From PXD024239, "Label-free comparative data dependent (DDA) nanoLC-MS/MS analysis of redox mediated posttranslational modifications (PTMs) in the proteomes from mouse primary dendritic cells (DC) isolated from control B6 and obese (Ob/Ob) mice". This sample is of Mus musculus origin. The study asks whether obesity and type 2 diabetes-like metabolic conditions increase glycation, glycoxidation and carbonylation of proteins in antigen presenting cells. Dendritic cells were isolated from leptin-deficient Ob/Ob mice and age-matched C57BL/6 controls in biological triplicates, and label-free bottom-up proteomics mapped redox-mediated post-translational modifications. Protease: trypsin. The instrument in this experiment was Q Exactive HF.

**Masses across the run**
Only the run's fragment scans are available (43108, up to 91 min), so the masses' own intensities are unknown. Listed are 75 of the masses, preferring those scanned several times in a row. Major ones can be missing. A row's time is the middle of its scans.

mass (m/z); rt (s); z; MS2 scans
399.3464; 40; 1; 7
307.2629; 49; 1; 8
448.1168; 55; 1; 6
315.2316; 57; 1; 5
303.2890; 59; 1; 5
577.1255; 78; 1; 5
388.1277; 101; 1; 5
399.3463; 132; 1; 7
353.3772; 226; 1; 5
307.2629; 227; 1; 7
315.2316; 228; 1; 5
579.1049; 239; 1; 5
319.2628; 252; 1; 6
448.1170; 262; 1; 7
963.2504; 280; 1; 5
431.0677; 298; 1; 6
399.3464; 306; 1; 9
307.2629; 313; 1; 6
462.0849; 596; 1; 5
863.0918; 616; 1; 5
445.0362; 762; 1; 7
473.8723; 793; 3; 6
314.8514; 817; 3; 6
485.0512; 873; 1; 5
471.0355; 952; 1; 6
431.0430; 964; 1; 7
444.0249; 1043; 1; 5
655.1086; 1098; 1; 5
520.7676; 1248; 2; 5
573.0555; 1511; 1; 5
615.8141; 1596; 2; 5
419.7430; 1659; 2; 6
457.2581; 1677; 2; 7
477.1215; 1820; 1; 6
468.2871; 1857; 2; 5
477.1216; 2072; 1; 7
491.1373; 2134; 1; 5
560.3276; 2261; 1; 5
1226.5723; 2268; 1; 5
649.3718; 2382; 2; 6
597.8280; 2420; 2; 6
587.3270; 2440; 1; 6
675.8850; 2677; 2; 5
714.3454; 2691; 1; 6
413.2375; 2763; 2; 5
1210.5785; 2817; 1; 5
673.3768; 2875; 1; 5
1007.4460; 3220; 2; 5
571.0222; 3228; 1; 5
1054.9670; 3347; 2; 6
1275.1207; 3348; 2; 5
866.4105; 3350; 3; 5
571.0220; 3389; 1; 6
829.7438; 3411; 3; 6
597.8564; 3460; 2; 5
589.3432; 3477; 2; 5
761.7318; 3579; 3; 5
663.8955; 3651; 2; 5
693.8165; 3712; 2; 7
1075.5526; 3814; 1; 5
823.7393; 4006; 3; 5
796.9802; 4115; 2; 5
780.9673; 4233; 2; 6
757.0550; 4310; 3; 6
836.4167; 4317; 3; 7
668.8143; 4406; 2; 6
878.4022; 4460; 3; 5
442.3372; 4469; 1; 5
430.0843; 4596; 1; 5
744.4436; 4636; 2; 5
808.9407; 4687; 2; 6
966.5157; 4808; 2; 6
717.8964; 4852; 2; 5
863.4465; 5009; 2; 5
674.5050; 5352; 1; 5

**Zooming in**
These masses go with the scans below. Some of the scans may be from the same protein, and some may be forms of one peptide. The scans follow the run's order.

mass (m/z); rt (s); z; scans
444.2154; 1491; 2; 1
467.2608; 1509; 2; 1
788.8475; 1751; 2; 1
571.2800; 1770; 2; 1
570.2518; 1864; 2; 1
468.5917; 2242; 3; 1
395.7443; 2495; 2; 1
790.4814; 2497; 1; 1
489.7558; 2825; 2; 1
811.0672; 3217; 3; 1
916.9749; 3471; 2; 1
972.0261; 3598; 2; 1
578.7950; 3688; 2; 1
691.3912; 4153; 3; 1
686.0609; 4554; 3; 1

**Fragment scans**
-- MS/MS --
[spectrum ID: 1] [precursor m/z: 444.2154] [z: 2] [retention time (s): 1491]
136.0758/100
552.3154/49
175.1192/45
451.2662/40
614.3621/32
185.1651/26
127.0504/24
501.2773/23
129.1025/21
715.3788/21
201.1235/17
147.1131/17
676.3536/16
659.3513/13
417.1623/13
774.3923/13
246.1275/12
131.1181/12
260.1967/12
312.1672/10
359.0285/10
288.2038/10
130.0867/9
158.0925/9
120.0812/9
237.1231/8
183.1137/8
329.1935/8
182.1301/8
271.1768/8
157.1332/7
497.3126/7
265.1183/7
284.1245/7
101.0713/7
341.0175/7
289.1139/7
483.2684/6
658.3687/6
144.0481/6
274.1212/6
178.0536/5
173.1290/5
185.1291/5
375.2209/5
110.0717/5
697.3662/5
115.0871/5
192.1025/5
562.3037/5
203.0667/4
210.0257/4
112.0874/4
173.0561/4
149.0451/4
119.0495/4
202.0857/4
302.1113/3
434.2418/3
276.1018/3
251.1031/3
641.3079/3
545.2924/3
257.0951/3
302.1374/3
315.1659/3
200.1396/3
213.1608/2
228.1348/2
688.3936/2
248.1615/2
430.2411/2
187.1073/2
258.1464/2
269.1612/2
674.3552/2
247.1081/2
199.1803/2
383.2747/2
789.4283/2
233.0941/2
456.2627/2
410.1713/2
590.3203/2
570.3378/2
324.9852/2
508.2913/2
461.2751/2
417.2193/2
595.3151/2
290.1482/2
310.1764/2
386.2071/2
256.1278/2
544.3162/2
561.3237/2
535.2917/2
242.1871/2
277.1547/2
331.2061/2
Putative IDs:
#1 GDYTYLR - 0.99
Source protein: FACT complex subunit SPT16 (Supt16h, Q920B9)
Assignments: R-17 immonium 112.0874 | Y immonium 136.0758 | y1-17 158.0925 | b2 173.0561 | y1 175.1192 | y2-17 271.1768 | y2 288.2038 | y3-17 434.2418 | y3 451.2662 | y4-17 535.2917 | y4 552.3154 | y5-18 697.3662 | y5 715.3788

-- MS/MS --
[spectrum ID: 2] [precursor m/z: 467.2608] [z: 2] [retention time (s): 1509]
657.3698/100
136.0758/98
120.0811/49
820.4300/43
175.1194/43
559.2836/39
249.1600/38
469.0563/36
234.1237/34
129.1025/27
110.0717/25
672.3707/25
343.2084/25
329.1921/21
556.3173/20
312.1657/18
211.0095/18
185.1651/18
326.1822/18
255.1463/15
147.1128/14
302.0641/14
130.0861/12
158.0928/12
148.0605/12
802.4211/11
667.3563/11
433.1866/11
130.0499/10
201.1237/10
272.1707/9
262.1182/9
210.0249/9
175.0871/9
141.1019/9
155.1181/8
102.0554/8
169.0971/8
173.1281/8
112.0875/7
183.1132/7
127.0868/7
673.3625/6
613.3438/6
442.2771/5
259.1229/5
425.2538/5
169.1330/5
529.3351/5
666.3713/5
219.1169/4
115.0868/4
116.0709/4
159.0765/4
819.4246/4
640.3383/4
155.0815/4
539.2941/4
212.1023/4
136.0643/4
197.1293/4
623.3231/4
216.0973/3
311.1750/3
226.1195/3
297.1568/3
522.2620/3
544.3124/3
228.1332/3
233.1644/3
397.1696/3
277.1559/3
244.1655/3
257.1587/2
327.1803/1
Putative IDs:
#1 IYTNLGPR - 0.99
Source protein: Ubiquitin carboxyl-terminal hydrolase 9X (Usp9x, P70398)
Assignments: R-17 immonium 112.0875 | internal-GP-28 127.0868 | Y immonium 136.0758 | internal-GP 155.0815 | y1-17 158.0928 | y1 175.1194 | internal-TN 216.0973 | internal-NL 228.1332 | a2 249.1600 | y2-17 255.1463 | y2 272.1707 | b2 277.1559 | y3-17 312.1657 | y3 329.1921 | y4-17 425.2538 | y4 442.2771 | y5-17 539.2941 | y5 556.3173 | y6-17 640.3383 | y6 657.3698 | y7-18 802.4211 | y7 820.4300

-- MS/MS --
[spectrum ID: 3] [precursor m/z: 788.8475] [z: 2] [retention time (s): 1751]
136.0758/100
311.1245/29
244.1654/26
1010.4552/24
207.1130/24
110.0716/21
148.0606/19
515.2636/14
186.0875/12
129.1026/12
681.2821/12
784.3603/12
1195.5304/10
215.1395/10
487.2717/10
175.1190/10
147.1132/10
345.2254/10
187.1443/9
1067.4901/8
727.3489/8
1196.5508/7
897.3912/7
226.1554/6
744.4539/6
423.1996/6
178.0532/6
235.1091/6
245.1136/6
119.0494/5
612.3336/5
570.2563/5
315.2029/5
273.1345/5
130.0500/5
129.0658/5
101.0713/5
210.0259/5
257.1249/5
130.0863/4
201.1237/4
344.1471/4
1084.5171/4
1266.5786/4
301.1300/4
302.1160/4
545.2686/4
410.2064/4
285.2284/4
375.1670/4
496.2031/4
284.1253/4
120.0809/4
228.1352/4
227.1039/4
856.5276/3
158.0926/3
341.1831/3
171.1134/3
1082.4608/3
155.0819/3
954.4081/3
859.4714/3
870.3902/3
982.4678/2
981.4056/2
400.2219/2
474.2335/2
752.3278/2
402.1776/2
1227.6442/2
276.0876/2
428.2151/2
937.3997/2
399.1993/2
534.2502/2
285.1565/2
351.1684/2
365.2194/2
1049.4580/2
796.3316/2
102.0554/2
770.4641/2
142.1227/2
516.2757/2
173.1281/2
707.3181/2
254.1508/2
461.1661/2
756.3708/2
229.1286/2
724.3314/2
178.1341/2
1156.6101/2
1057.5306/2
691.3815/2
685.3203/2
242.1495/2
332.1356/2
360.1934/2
Putative IDs:
#1 ITYHPDGPEGQAYE - 0.99
Source protein: Lysine--tRNA ligase (Kars1, Q99MN1)
Assignments: Q immonium 101.0713 | E immonium 102.0554 | H immonium 110.0716 | y1-18 130.0500 | Y immonium 136.0758 | y1 148.0606 | internal-GP 155.0819 | internal-GQ-28 158.0926 | internal-GQ 186.0875 | a2 187.1443 | internal-AY-28 207.1130 | b2 215.1395 | internal-PE 227.1039 | internal-AY 235.1091 | internal-GQA 257.1249 | internal-YH-28 273.1345 | internal-GPE 284.1253 | internal-YH 301.1300 | y2 311.1245 | b3-18 360.1934 | internal-TYH 402.1776 | internal-PDGPE 496.2031 | b4 515.2636 | b10^2 534.2502 | b6 727.3489 | a7 756.3708 | b7 784.3603 | a9 982.4678 | b9 1010.4552 | b10-18 1049.4580 | b10 1067.4901 | b11 1195.5304 | b12 1266.5786

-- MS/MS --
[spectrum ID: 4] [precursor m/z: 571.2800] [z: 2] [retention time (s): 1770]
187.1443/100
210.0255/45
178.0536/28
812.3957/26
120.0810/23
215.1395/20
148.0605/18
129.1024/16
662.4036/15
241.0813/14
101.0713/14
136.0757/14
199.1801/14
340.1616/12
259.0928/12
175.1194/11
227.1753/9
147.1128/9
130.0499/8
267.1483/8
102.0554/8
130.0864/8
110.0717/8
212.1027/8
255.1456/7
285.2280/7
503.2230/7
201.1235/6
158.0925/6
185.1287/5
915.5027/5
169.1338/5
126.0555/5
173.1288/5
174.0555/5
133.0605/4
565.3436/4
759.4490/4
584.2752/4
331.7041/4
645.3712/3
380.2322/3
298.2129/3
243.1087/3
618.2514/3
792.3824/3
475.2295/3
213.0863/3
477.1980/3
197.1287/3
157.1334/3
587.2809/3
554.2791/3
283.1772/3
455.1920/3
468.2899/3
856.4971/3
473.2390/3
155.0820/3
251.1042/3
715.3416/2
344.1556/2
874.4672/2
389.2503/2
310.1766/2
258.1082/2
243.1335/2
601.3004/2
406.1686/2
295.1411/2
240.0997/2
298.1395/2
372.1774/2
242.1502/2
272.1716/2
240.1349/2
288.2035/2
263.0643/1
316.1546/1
Putative IDs:
#1 TLDPNQYYK - 0.99
Source protein: Lysine--tRNA ligase (Kars1, Q99MN1)
Assignments: Q immonium 101.0713 | y1-18 129.1024 | y1-17 130.0864 | Y immonium 136.0757 | y1 147.1128 | a2 187.1443 | b2-18 197.1287 | b2 215.1395 | y2 310.1766 | internal-PNQ 340.1616 | internal-QYY 455.1920 | y3 473.2390 | internal-PNQY 503.2230 | y4-17 584.2752 | y4 601.3004 | y5 715.3416 | y6 812.3957

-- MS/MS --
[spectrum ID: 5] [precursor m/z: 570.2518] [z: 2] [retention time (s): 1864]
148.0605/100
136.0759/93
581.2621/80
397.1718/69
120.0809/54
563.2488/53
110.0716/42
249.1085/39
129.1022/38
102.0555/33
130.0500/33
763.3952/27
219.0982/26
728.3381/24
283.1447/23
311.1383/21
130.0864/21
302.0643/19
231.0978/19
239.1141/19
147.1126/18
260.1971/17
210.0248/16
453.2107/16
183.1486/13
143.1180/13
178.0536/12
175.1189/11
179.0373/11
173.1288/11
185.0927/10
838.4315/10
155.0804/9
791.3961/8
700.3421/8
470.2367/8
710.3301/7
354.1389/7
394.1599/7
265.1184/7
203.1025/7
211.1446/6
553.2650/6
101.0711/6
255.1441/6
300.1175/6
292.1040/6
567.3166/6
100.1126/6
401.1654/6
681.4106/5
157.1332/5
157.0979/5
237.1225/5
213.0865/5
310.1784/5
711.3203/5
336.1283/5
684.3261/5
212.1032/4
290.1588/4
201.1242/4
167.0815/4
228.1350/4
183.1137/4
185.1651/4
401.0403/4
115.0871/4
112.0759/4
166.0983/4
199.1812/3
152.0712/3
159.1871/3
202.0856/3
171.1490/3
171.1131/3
Putative IDs:
#1 HTDVQFYTE - 0.99
Source protein: FACT complex subunit SPT16 (Supt16h, Q920B9)
Assignments: Q immonium 101.0711 | E immonium 102.0555 | H immonium 110.0716 | F immonium 120.0809 | y1-18 130.0500 | Y immonium 136.0759 | y1 148.0605 | internal-VQ 228.1350 | y2-18 231.0978 | internal-YT-28 237.1225 | b2 239.1141 | y2 249.1085 | internal-YT 265.1184 | internal-FY-28 283.1447 | internal-FY 311.1383 | b3-18 336.1283 | b3 354.1389 | y3-18 394.1599 | b4 453.2107 | b5 581.2621 | a6 700.3421 | b6-18 710.3301 | b6 728.3381

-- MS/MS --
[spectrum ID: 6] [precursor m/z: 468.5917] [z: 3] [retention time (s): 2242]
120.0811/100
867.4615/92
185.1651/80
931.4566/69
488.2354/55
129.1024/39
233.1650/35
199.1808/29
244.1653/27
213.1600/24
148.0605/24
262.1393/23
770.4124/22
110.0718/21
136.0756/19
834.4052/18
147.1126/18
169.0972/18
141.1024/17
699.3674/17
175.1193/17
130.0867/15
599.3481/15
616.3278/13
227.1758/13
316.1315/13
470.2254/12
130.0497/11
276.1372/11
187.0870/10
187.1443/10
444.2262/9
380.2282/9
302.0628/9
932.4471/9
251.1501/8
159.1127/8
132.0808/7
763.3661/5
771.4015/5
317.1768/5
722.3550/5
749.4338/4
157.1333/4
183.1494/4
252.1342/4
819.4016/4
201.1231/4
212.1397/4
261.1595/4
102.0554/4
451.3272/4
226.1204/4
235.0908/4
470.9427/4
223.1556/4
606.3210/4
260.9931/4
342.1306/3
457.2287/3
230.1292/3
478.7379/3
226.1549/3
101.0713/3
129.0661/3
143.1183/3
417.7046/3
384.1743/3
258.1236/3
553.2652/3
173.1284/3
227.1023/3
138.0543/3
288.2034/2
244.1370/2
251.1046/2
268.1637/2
Putative IDs:
#1 VLLFPAM(ox)KPEDK - 0.99
Source protein: Lysine--tRNA ligase (Kars1, Q99MN1)
Assignments: E immonium 102.0554 | F immonium 120.0811 | y1-18 129.1024 | y1-17 130.0867 | internal-PA-28 141.1024 | y1 147.1126 | internal-PA 169.0972 | a2 185.1651 | y3-18^2 187.0870 | internal-LL-28 199.1808 | b2 213.1600 | internal-KP 226.1549 | internal-PE 227.1023 | internal-LL 227.1758 | internal-LF-28 233.1650 | internal-LF 261.1595 | y2 262.1393 | internal-M(ox)K 276.1372 | internal-PAM(ox) 316.1315 | internal-PED 342.1306 | y7^2 417.7046 | internal-PAM(ox)K 444.2262 | y8-18^2 457.2287 | y4-18 470.2254 | y4 488.2354 | y5 616.3278 | y6-64 699.3674 | y6 763.3661 | y7 834.4052 | y8-64 867.4615 | y8 931.4566

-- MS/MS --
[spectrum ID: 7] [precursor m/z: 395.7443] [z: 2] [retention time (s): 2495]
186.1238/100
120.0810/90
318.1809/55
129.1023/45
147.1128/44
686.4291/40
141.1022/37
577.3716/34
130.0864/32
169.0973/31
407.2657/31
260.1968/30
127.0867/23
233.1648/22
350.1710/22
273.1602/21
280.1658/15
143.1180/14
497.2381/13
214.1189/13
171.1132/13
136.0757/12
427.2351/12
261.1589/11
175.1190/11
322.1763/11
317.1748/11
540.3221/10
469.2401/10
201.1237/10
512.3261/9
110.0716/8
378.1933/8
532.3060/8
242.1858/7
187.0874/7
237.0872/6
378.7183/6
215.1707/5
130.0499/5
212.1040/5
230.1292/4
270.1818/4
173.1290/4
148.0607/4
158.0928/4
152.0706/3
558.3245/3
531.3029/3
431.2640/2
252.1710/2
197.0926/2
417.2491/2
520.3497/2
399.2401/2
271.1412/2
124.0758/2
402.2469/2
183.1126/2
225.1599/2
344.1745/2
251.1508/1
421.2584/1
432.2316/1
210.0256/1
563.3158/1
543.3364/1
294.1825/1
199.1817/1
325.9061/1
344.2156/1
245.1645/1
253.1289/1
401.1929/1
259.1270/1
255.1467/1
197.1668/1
Putative IDs:
#1 NVGIFLK - 0.95
Source protein: FACT complex subunit SPT16 (Supt16h, Q920B9)
Assignments: F immonium 120.0810 | y1-18 129.1023 | y1-17 130.0864 | y1 147.1128 | a2 186.1238 | b2-17 197.0926 | b2 214.1189 | y2-18 242.1858 | b3-18 253.1289 | y2 260.1968 | internal-VGI 270.1818 | b3 271.1412 | internal-GIF 318.1809 | y3 407.2657 | internal-VGIF 417.2491 | internal-GIFL 431.2640 | y4 520.3497 | y5 577.3716

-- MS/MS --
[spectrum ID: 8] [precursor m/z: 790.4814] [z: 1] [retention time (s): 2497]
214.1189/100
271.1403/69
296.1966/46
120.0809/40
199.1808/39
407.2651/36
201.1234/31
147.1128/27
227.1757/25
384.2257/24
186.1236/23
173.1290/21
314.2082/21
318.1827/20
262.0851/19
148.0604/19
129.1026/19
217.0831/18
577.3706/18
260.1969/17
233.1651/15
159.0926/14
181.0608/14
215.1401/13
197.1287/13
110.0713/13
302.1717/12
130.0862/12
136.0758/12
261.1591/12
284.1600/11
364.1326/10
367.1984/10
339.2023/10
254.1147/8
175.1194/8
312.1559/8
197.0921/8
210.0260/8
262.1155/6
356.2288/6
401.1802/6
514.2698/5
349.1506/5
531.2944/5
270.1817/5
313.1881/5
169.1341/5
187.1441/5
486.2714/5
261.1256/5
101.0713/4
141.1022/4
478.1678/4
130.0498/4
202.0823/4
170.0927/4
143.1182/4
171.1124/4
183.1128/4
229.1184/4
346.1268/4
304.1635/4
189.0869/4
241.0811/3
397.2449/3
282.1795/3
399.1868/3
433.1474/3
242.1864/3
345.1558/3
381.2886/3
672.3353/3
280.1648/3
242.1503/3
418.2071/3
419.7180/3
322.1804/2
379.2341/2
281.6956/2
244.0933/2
The same neutral mass as scan 7, in a different charge state and at about the same time. Shared peaks include scan 7's b2, b3, y1, y2, y3 and y5.
Putative IDs:
#1 NVGIFLK - 0.99
Source protein: FACT complex subunit SPT16 (Supt16h, Q920B9)
Assignments: F immonium 120.0809 | y1-18 129.1026 | y1 147.1128 | a2 186.1236 | b2 214.1189 | y2-18 242.1864 | y2 260.1969 | internal-VGI 270.1817 | b3 271.1403 | internal-GIF 318.1827 | a4 356.2288 | b4-17 367.1984 | b4 384.2257 | y3 407.2651 | b5-17 514.2698 | b5 531.2944 | y5 577.3706

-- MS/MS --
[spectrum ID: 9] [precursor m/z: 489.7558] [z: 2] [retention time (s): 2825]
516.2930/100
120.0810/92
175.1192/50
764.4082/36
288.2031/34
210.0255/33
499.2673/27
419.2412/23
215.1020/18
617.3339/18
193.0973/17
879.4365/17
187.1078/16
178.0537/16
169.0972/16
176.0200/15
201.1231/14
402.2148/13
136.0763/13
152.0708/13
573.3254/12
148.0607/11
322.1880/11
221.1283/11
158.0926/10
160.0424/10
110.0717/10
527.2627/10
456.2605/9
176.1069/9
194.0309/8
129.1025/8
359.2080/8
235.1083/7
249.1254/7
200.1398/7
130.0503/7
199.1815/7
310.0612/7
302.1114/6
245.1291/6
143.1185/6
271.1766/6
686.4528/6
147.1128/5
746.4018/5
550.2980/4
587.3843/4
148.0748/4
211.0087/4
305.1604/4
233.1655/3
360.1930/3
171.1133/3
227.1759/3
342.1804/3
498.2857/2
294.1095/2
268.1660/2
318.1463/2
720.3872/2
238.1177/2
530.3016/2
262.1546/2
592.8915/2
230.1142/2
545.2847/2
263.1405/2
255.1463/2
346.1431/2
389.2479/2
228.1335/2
Putative IDs:
#1 VDFTPPFR - 0.99
Source protein: Lysine--tRNA ligase (Kars1, Q99MN1)
Assignments: F immonium 120.0810 | y1-17 158.0926 | y1 175.1192 | a2 187.1078 | b2 215.1020 | internal-FT-28 221.1283 | internal-PF 245.1291 | internal-FT 249.1254 | y2-17 305.1604 | y2 322.1880 | internal-PPF 342.1804 | y3-17 402.2148 | y3 419.2412 | y4-18 498.2857 | y4-17 499.2673 | y4 516.2930 | y5 617.3339 | y6-18 746.4018 | y6 764.4082 | y7 879.4365

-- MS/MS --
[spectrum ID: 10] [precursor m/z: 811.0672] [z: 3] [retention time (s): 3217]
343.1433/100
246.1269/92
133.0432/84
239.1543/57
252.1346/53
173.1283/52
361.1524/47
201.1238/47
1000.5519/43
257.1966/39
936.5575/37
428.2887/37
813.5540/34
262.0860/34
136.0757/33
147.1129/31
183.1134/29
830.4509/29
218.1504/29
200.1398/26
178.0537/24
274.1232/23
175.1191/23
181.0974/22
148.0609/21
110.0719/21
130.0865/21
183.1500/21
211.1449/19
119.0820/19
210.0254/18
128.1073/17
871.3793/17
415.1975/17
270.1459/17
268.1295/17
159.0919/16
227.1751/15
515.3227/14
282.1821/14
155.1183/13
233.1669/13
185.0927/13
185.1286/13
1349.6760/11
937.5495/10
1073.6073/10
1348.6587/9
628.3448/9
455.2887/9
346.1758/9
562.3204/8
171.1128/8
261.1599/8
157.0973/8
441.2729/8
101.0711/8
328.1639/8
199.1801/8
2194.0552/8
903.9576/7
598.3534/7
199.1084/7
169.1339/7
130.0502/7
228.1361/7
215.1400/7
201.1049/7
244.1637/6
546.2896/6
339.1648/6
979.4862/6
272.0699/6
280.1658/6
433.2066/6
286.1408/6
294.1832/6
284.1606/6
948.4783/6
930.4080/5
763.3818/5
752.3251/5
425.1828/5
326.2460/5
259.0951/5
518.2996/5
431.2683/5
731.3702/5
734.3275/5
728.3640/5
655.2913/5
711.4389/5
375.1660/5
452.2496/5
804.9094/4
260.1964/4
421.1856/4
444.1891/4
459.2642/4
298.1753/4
Putative IDs:
#1 VTC(cam)ISPTFIC(cam)DHPQIM(ox)SPLAK - 0.99
Source protein: Lysine--tRNA ligase (Kars1, Q99MN1)
Assignments: Q immonium 101.0711 | H immonium 110.0719 | y1-17 130.0865 | C(cam) immonium 133.0432 | y1 147.1129 | a2 173.1283 | b2-18 183.1134 | y2-18 200.1398 | b2 201.1238 | y2 218.1504 | internal-SPT-18 268.1295 | internal-ISP-18 280.1658 | internal-PLA 282.1821 | internal-SPT 286.1408 | internal-ISP 298.1753 | internal-PTF-18 328.1639 | b3-18 343.1433 | internal-PTF 346.1758 | b3 361.1524 | y4 428.2887 | internal-SPTF 433.2066 | y8^2 452.2496 | internal-PTFI 459.2642 | y5 515.3227 | y6-64 598.3534 | y7-64 711.4389 | y13^2 763.3818 | y9-64 936.5575 | y17^2 979.4862 | y9 1000.5519 | y10-64 1073.6073

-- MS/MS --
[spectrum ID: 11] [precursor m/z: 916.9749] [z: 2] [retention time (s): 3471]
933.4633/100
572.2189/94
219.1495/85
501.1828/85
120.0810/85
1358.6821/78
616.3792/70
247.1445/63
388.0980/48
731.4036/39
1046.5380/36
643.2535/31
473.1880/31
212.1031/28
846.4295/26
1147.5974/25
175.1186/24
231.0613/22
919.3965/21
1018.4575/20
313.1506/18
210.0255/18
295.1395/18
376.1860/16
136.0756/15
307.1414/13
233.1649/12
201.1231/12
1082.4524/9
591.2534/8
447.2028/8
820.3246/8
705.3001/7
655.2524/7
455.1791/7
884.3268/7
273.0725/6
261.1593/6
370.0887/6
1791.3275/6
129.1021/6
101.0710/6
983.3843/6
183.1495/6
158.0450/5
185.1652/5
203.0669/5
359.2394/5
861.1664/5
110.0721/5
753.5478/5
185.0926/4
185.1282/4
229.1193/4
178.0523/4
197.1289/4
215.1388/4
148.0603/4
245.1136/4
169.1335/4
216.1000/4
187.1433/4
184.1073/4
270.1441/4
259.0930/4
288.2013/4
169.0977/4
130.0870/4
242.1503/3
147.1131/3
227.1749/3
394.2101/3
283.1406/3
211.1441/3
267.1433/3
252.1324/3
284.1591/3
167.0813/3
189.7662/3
Putative IDs:
#1 VFLDPNTLSDDGTVALR - 0.99
Source protein: Prolyl endopeptidase (Prep, Q9QUR6)
Assignments: F immonium 120.0810 | y1 175.1186 | internal-PN-28 184.1073 | internal-AL 185.1282 | internal-TL-28 187.1433 | internal-TL-18 197.1289 | internal-LS 201.1231 | internal-SD 203.0669 | internal-PN 212.1031 | internal-TL 215.1388 | a2 219.1495 | internal-LD 229.1193 | internal-DD 231.0613 | internal-FL-28 233.1649 | b2 247.1445 | internal-FL 261.1593 | y2 288.2013 | internal-PNT-18 295.1395 | internal-PNT 313.1506 | y3 359.2394 | internal-FLD 376.1860 | y6 616.3792 | y7 731.4036 | y8 846.4295 | y9 933.4633 | y10 1046.5380 | y11 1147.5974 | y13 1358.6821

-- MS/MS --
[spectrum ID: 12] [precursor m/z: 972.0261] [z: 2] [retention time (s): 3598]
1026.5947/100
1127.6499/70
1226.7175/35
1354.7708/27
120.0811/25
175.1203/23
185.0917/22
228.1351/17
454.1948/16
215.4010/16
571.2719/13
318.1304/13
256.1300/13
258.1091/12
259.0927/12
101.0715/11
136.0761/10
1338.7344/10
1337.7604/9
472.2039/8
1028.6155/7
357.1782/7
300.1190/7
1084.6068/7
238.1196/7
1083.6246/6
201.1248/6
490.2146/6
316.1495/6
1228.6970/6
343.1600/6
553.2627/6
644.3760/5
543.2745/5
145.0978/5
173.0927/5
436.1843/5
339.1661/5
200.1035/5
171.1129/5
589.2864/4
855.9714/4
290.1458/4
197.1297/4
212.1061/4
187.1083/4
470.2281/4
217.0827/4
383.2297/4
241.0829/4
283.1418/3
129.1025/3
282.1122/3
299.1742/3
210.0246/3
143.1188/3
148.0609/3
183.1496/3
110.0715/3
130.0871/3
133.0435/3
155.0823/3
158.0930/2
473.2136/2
Putative IDs:
#1 ATTTDVQVTPTALLQLDR - 0.99
Source protein: Ribosomal L1 domain-containing protein 1 (Rsl1d1, Q8BVY0)
Assignments: Q immonium 101.0715 | a2 145.0978 | b2-18 155.0823 | y1-17 158.0930 | b2 173.0927 | y1 175.1203 | internal-VT 201.1248 | internal-TD 217.0827 | internal-VQ 228.1351 | b3-18 256.1300 | y2 290.1458 | internal-TTD-18 300.1190 | internal-TDV 316.1495 | internal-TTD 318.1304 | internal-DVQ 343.1600 | b4-18 357.1782 | internal-PTAL 383.2297 | b5-18 472.2039 | b5 490.2146 | b6-18 571.2719 | b6 589.2864 | y5 644.3760 | y9 1026.5947 | y10 1127.6499 | y11 1226.7175 | y12-17 1337.7604 | y12 1354.7708

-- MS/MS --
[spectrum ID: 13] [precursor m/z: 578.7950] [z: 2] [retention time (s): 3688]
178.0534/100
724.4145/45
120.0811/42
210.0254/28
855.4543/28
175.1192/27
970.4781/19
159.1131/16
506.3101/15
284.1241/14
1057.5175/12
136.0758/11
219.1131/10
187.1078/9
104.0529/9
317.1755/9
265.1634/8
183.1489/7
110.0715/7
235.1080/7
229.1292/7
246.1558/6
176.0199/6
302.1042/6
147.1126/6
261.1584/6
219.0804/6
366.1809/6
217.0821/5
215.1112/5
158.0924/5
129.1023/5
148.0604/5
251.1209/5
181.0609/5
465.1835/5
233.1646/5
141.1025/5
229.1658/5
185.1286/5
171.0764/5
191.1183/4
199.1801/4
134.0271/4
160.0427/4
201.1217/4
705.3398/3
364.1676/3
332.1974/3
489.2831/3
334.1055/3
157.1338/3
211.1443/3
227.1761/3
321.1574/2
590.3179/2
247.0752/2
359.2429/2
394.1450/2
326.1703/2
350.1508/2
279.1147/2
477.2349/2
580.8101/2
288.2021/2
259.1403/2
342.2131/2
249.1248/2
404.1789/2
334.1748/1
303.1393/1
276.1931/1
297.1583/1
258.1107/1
Putative IDs:
#1 VSDMFAFIAR - 0.99
Source protein: Prolyl endopeptidase (Prep, Q9QUR6)
Assignments: M immonium 104.0529 | F immonium 120.0811 | internal-IA-28 157.1338 | y1-17 158.0924 | a2 159.1131 | y1 175.1192 | internal-IA 185.1286 | b2 187.1078 | internal-FA-28 191.1183 | internal-DM-28 219.0804 | internal-FA 219.1131 | y2-17 229.1292 | internal-FI-28 233.1646 | y2 246.1558 | internal-DM 247.0752 | internal-MF-28 251.1209 | internal-FI 261.1584 | internal-MF 279.1147 | b3-18 284.1241 | internal-AFI 332.1974 | internal-SDM 334.1055 | y3-17 342.2131 | internal-MFA 350.1508 | y3 359.2429 | internal-FAF 366.1809 | internal-DMF 394.1450 | internal-DMFA 465.1835 | y8-17^2 477.2349 | y4-17 489.2831 | y4 506.3101 | y6 724.4145 | y7 855.4543 | y8 970.4781 | y9 1057.5175

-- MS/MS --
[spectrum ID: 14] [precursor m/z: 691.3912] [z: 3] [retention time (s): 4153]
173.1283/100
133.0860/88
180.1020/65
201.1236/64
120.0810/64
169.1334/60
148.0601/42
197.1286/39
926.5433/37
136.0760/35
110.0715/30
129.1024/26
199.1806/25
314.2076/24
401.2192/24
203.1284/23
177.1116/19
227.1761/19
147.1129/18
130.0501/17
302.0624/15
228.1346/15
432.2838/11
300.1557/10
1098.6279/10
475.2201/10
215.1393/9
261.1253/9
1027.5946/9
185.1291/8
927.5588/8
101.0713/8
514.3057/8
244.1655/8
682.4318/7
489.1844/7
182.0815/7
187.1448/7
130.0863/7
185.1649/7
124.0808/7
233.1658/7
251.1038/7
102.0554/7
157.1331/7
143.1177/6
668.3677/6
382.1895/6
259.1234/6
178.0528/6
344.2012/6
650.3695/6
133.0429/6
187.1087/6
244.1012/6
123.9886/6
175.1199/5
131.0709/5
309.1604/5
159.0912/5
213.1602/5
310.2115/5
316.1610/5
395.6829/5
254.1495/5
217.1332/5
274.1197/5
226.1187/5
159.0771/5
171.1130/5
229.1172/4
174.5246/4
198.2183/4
Putative IDs:
#1 TVIM(ox)PVFGIATPFHIATIK - 0.90
Source protein: FACT complex subunit SPT16 (Supt16h, Q920B9)
Assignments: H immonium 110.0715 | F immonium 120.0810 | y1-18 129.1024 | y1-17 130.0863 | y1 147.1129 | a2 173.1283 | b2 201.1236 | b3 314.2076 | internal-PFH 382.1895 | internal-PVFG 401.2192 | y4 432.2838 | y9^2 514.3057 | y6 682.4318 | y8 926.5433 | y9 1027.5946 | y10 1098.6279

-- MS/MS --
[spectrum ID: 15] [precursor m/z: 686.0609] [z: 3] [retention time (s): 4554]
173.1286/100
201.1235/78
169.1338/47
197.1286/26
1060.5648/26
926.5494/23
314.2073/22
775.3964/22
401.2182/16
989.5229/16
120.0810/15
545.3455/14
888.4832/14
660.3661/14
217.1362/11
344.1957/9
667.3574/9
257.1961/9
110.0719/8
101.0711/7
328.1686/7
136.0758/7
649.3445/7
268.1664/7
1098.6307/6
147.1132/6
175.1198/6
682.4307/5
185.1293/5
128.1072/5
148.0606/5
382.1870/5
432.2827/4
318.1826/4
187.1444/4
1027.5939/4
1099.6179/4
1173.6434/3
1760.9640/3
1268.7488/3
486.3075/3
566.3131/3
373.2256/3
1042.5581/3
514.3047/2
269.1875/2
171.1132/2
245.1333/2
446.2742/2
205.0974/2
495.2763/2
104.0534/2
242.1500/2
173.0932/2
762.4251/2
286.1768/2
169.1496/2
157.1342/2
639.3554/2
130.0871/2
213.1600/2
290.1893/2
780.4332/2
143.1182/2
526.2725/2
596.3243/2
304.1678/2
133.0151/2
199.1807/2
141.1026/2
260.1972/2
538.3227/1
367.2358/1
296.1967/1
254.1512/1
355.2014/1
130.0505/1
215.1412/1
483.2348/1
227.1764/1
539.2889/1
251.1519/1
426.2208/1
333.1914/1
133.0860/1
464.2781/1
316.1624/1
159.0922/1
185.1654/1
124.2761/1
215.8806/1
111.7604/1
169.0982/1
Relative to scan 14, the neutral mass is about 15.99 Da lighter. Recurring here: scan 14's b3, y1, y4, y6, y8, y9, y9^2 and y10.
Putative IDs:
#1 TVIMPVFGIATPFHIATIK - 0.99
Source protein: FACT complex subunit SPT16 (Supt16h, Q920B9)
Assignments: M immonium 104.0534 | H immonium 110.0719 | F immonium 120.0810 | y1-17 130.0871 | internal-GI-28 143.1182 | y1 147.1132 | internal-IA-28 157.1342 | internal-PV-28 169.1338 | internal-GI 171.1132 | internal-AT 173.0932 | a2 173.1286 | internal-IA 185.1293 | internal-VI-28 185.1654 | internal-TI-28 187.1444 | internal-PV 197.1286 | b2 201.1235 | internal-FG 205.0974 | internal-VI 213.1600 | internal-TI 215.1412 | internal-IM-28 217.1362 | internal-GIA 242.1500 | internal-IM 245.1333 | internal-HI 251.1519 | y2 260.1972 | internal-IAT-18 268.1664 | internal-IAT 286.1768 | b3-18 296.1967 | internal-VFG 304.1678 | b3 314.2073 | internal-FGI 318.1826 | internal-MPV 328.1686 | internal-PVF 344.1957 | internal-PFH 382.1870 | internal-PVFG 401.2182 | y4 432.2827 | internal-TPFH 483.2348 | internal-PFHI 495.2763 | y9^2 514.3047 | internal-PFHIA 566.3131 | internal-PFHIAT 667.3574 | y6 682.4307 | y8 926.5494 | y9 1027.5939 | y10 1098.6307 | y12 1268.7488

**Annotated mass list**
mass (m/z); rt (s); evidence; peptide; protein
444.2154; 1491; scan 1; GDYTYLR; Supt16h
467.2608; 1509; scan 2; IYTNLGPR; Usp9x
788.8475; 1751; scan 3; ITYHPDGPEGQAYE; Kars1
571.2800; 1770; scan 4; TLDPNQYYK; Kars1
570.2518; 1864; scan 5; HTDVQFYTE; Supt16h
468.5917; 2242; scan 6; VLLFPAM(ox)KPEDK; Kars1
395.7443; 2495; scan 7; NVGIFLK; Supt16h
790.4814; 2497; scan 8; NVGIFLK; Supt16h
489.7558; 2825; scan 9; VDFTPPFR; Kars1
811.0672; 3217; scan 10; VTC(cam)ISPTFIC(cam)DHPQIM(ox)SPLAK; Kars1
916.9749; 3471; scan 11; VFLDPNTLSDDGTVALR; Prep
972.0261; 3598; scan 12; ATTTDVQVTPTALLQLDR; Rsl1d1
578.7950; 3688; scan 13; VSDMFAFIAR; Prep
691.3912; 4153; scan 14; TVIM(ox)PVFGIATPFHIATIK; Supt16h
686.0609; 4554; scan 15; TVIMPVFGIATPFHIATIK; Supt16h

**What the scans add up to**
- Scans 1, 5, 7, 8, 14 and 15: 4 peptides of FACT complex subunit SPT16 (Supt16h, Q920B9). These scans cover residues 427-433, 537-555, 563-569 and 735-743 of its 1047 residues.
- Scans 3, 4, 6, 9 and 10: 5 peptides of Lysine--tRNA ligase (Kars1, Q99MN1). These scans cover residues 68-76, 369-390, 452-472 and 565-576 of its 595 residues.
- Scans 11 and 13: 2 peptides of Prolyl endopeptidase (Prep, Q9QUR6). These scans cover residues 112-128 and 693-702 of its 710 residues.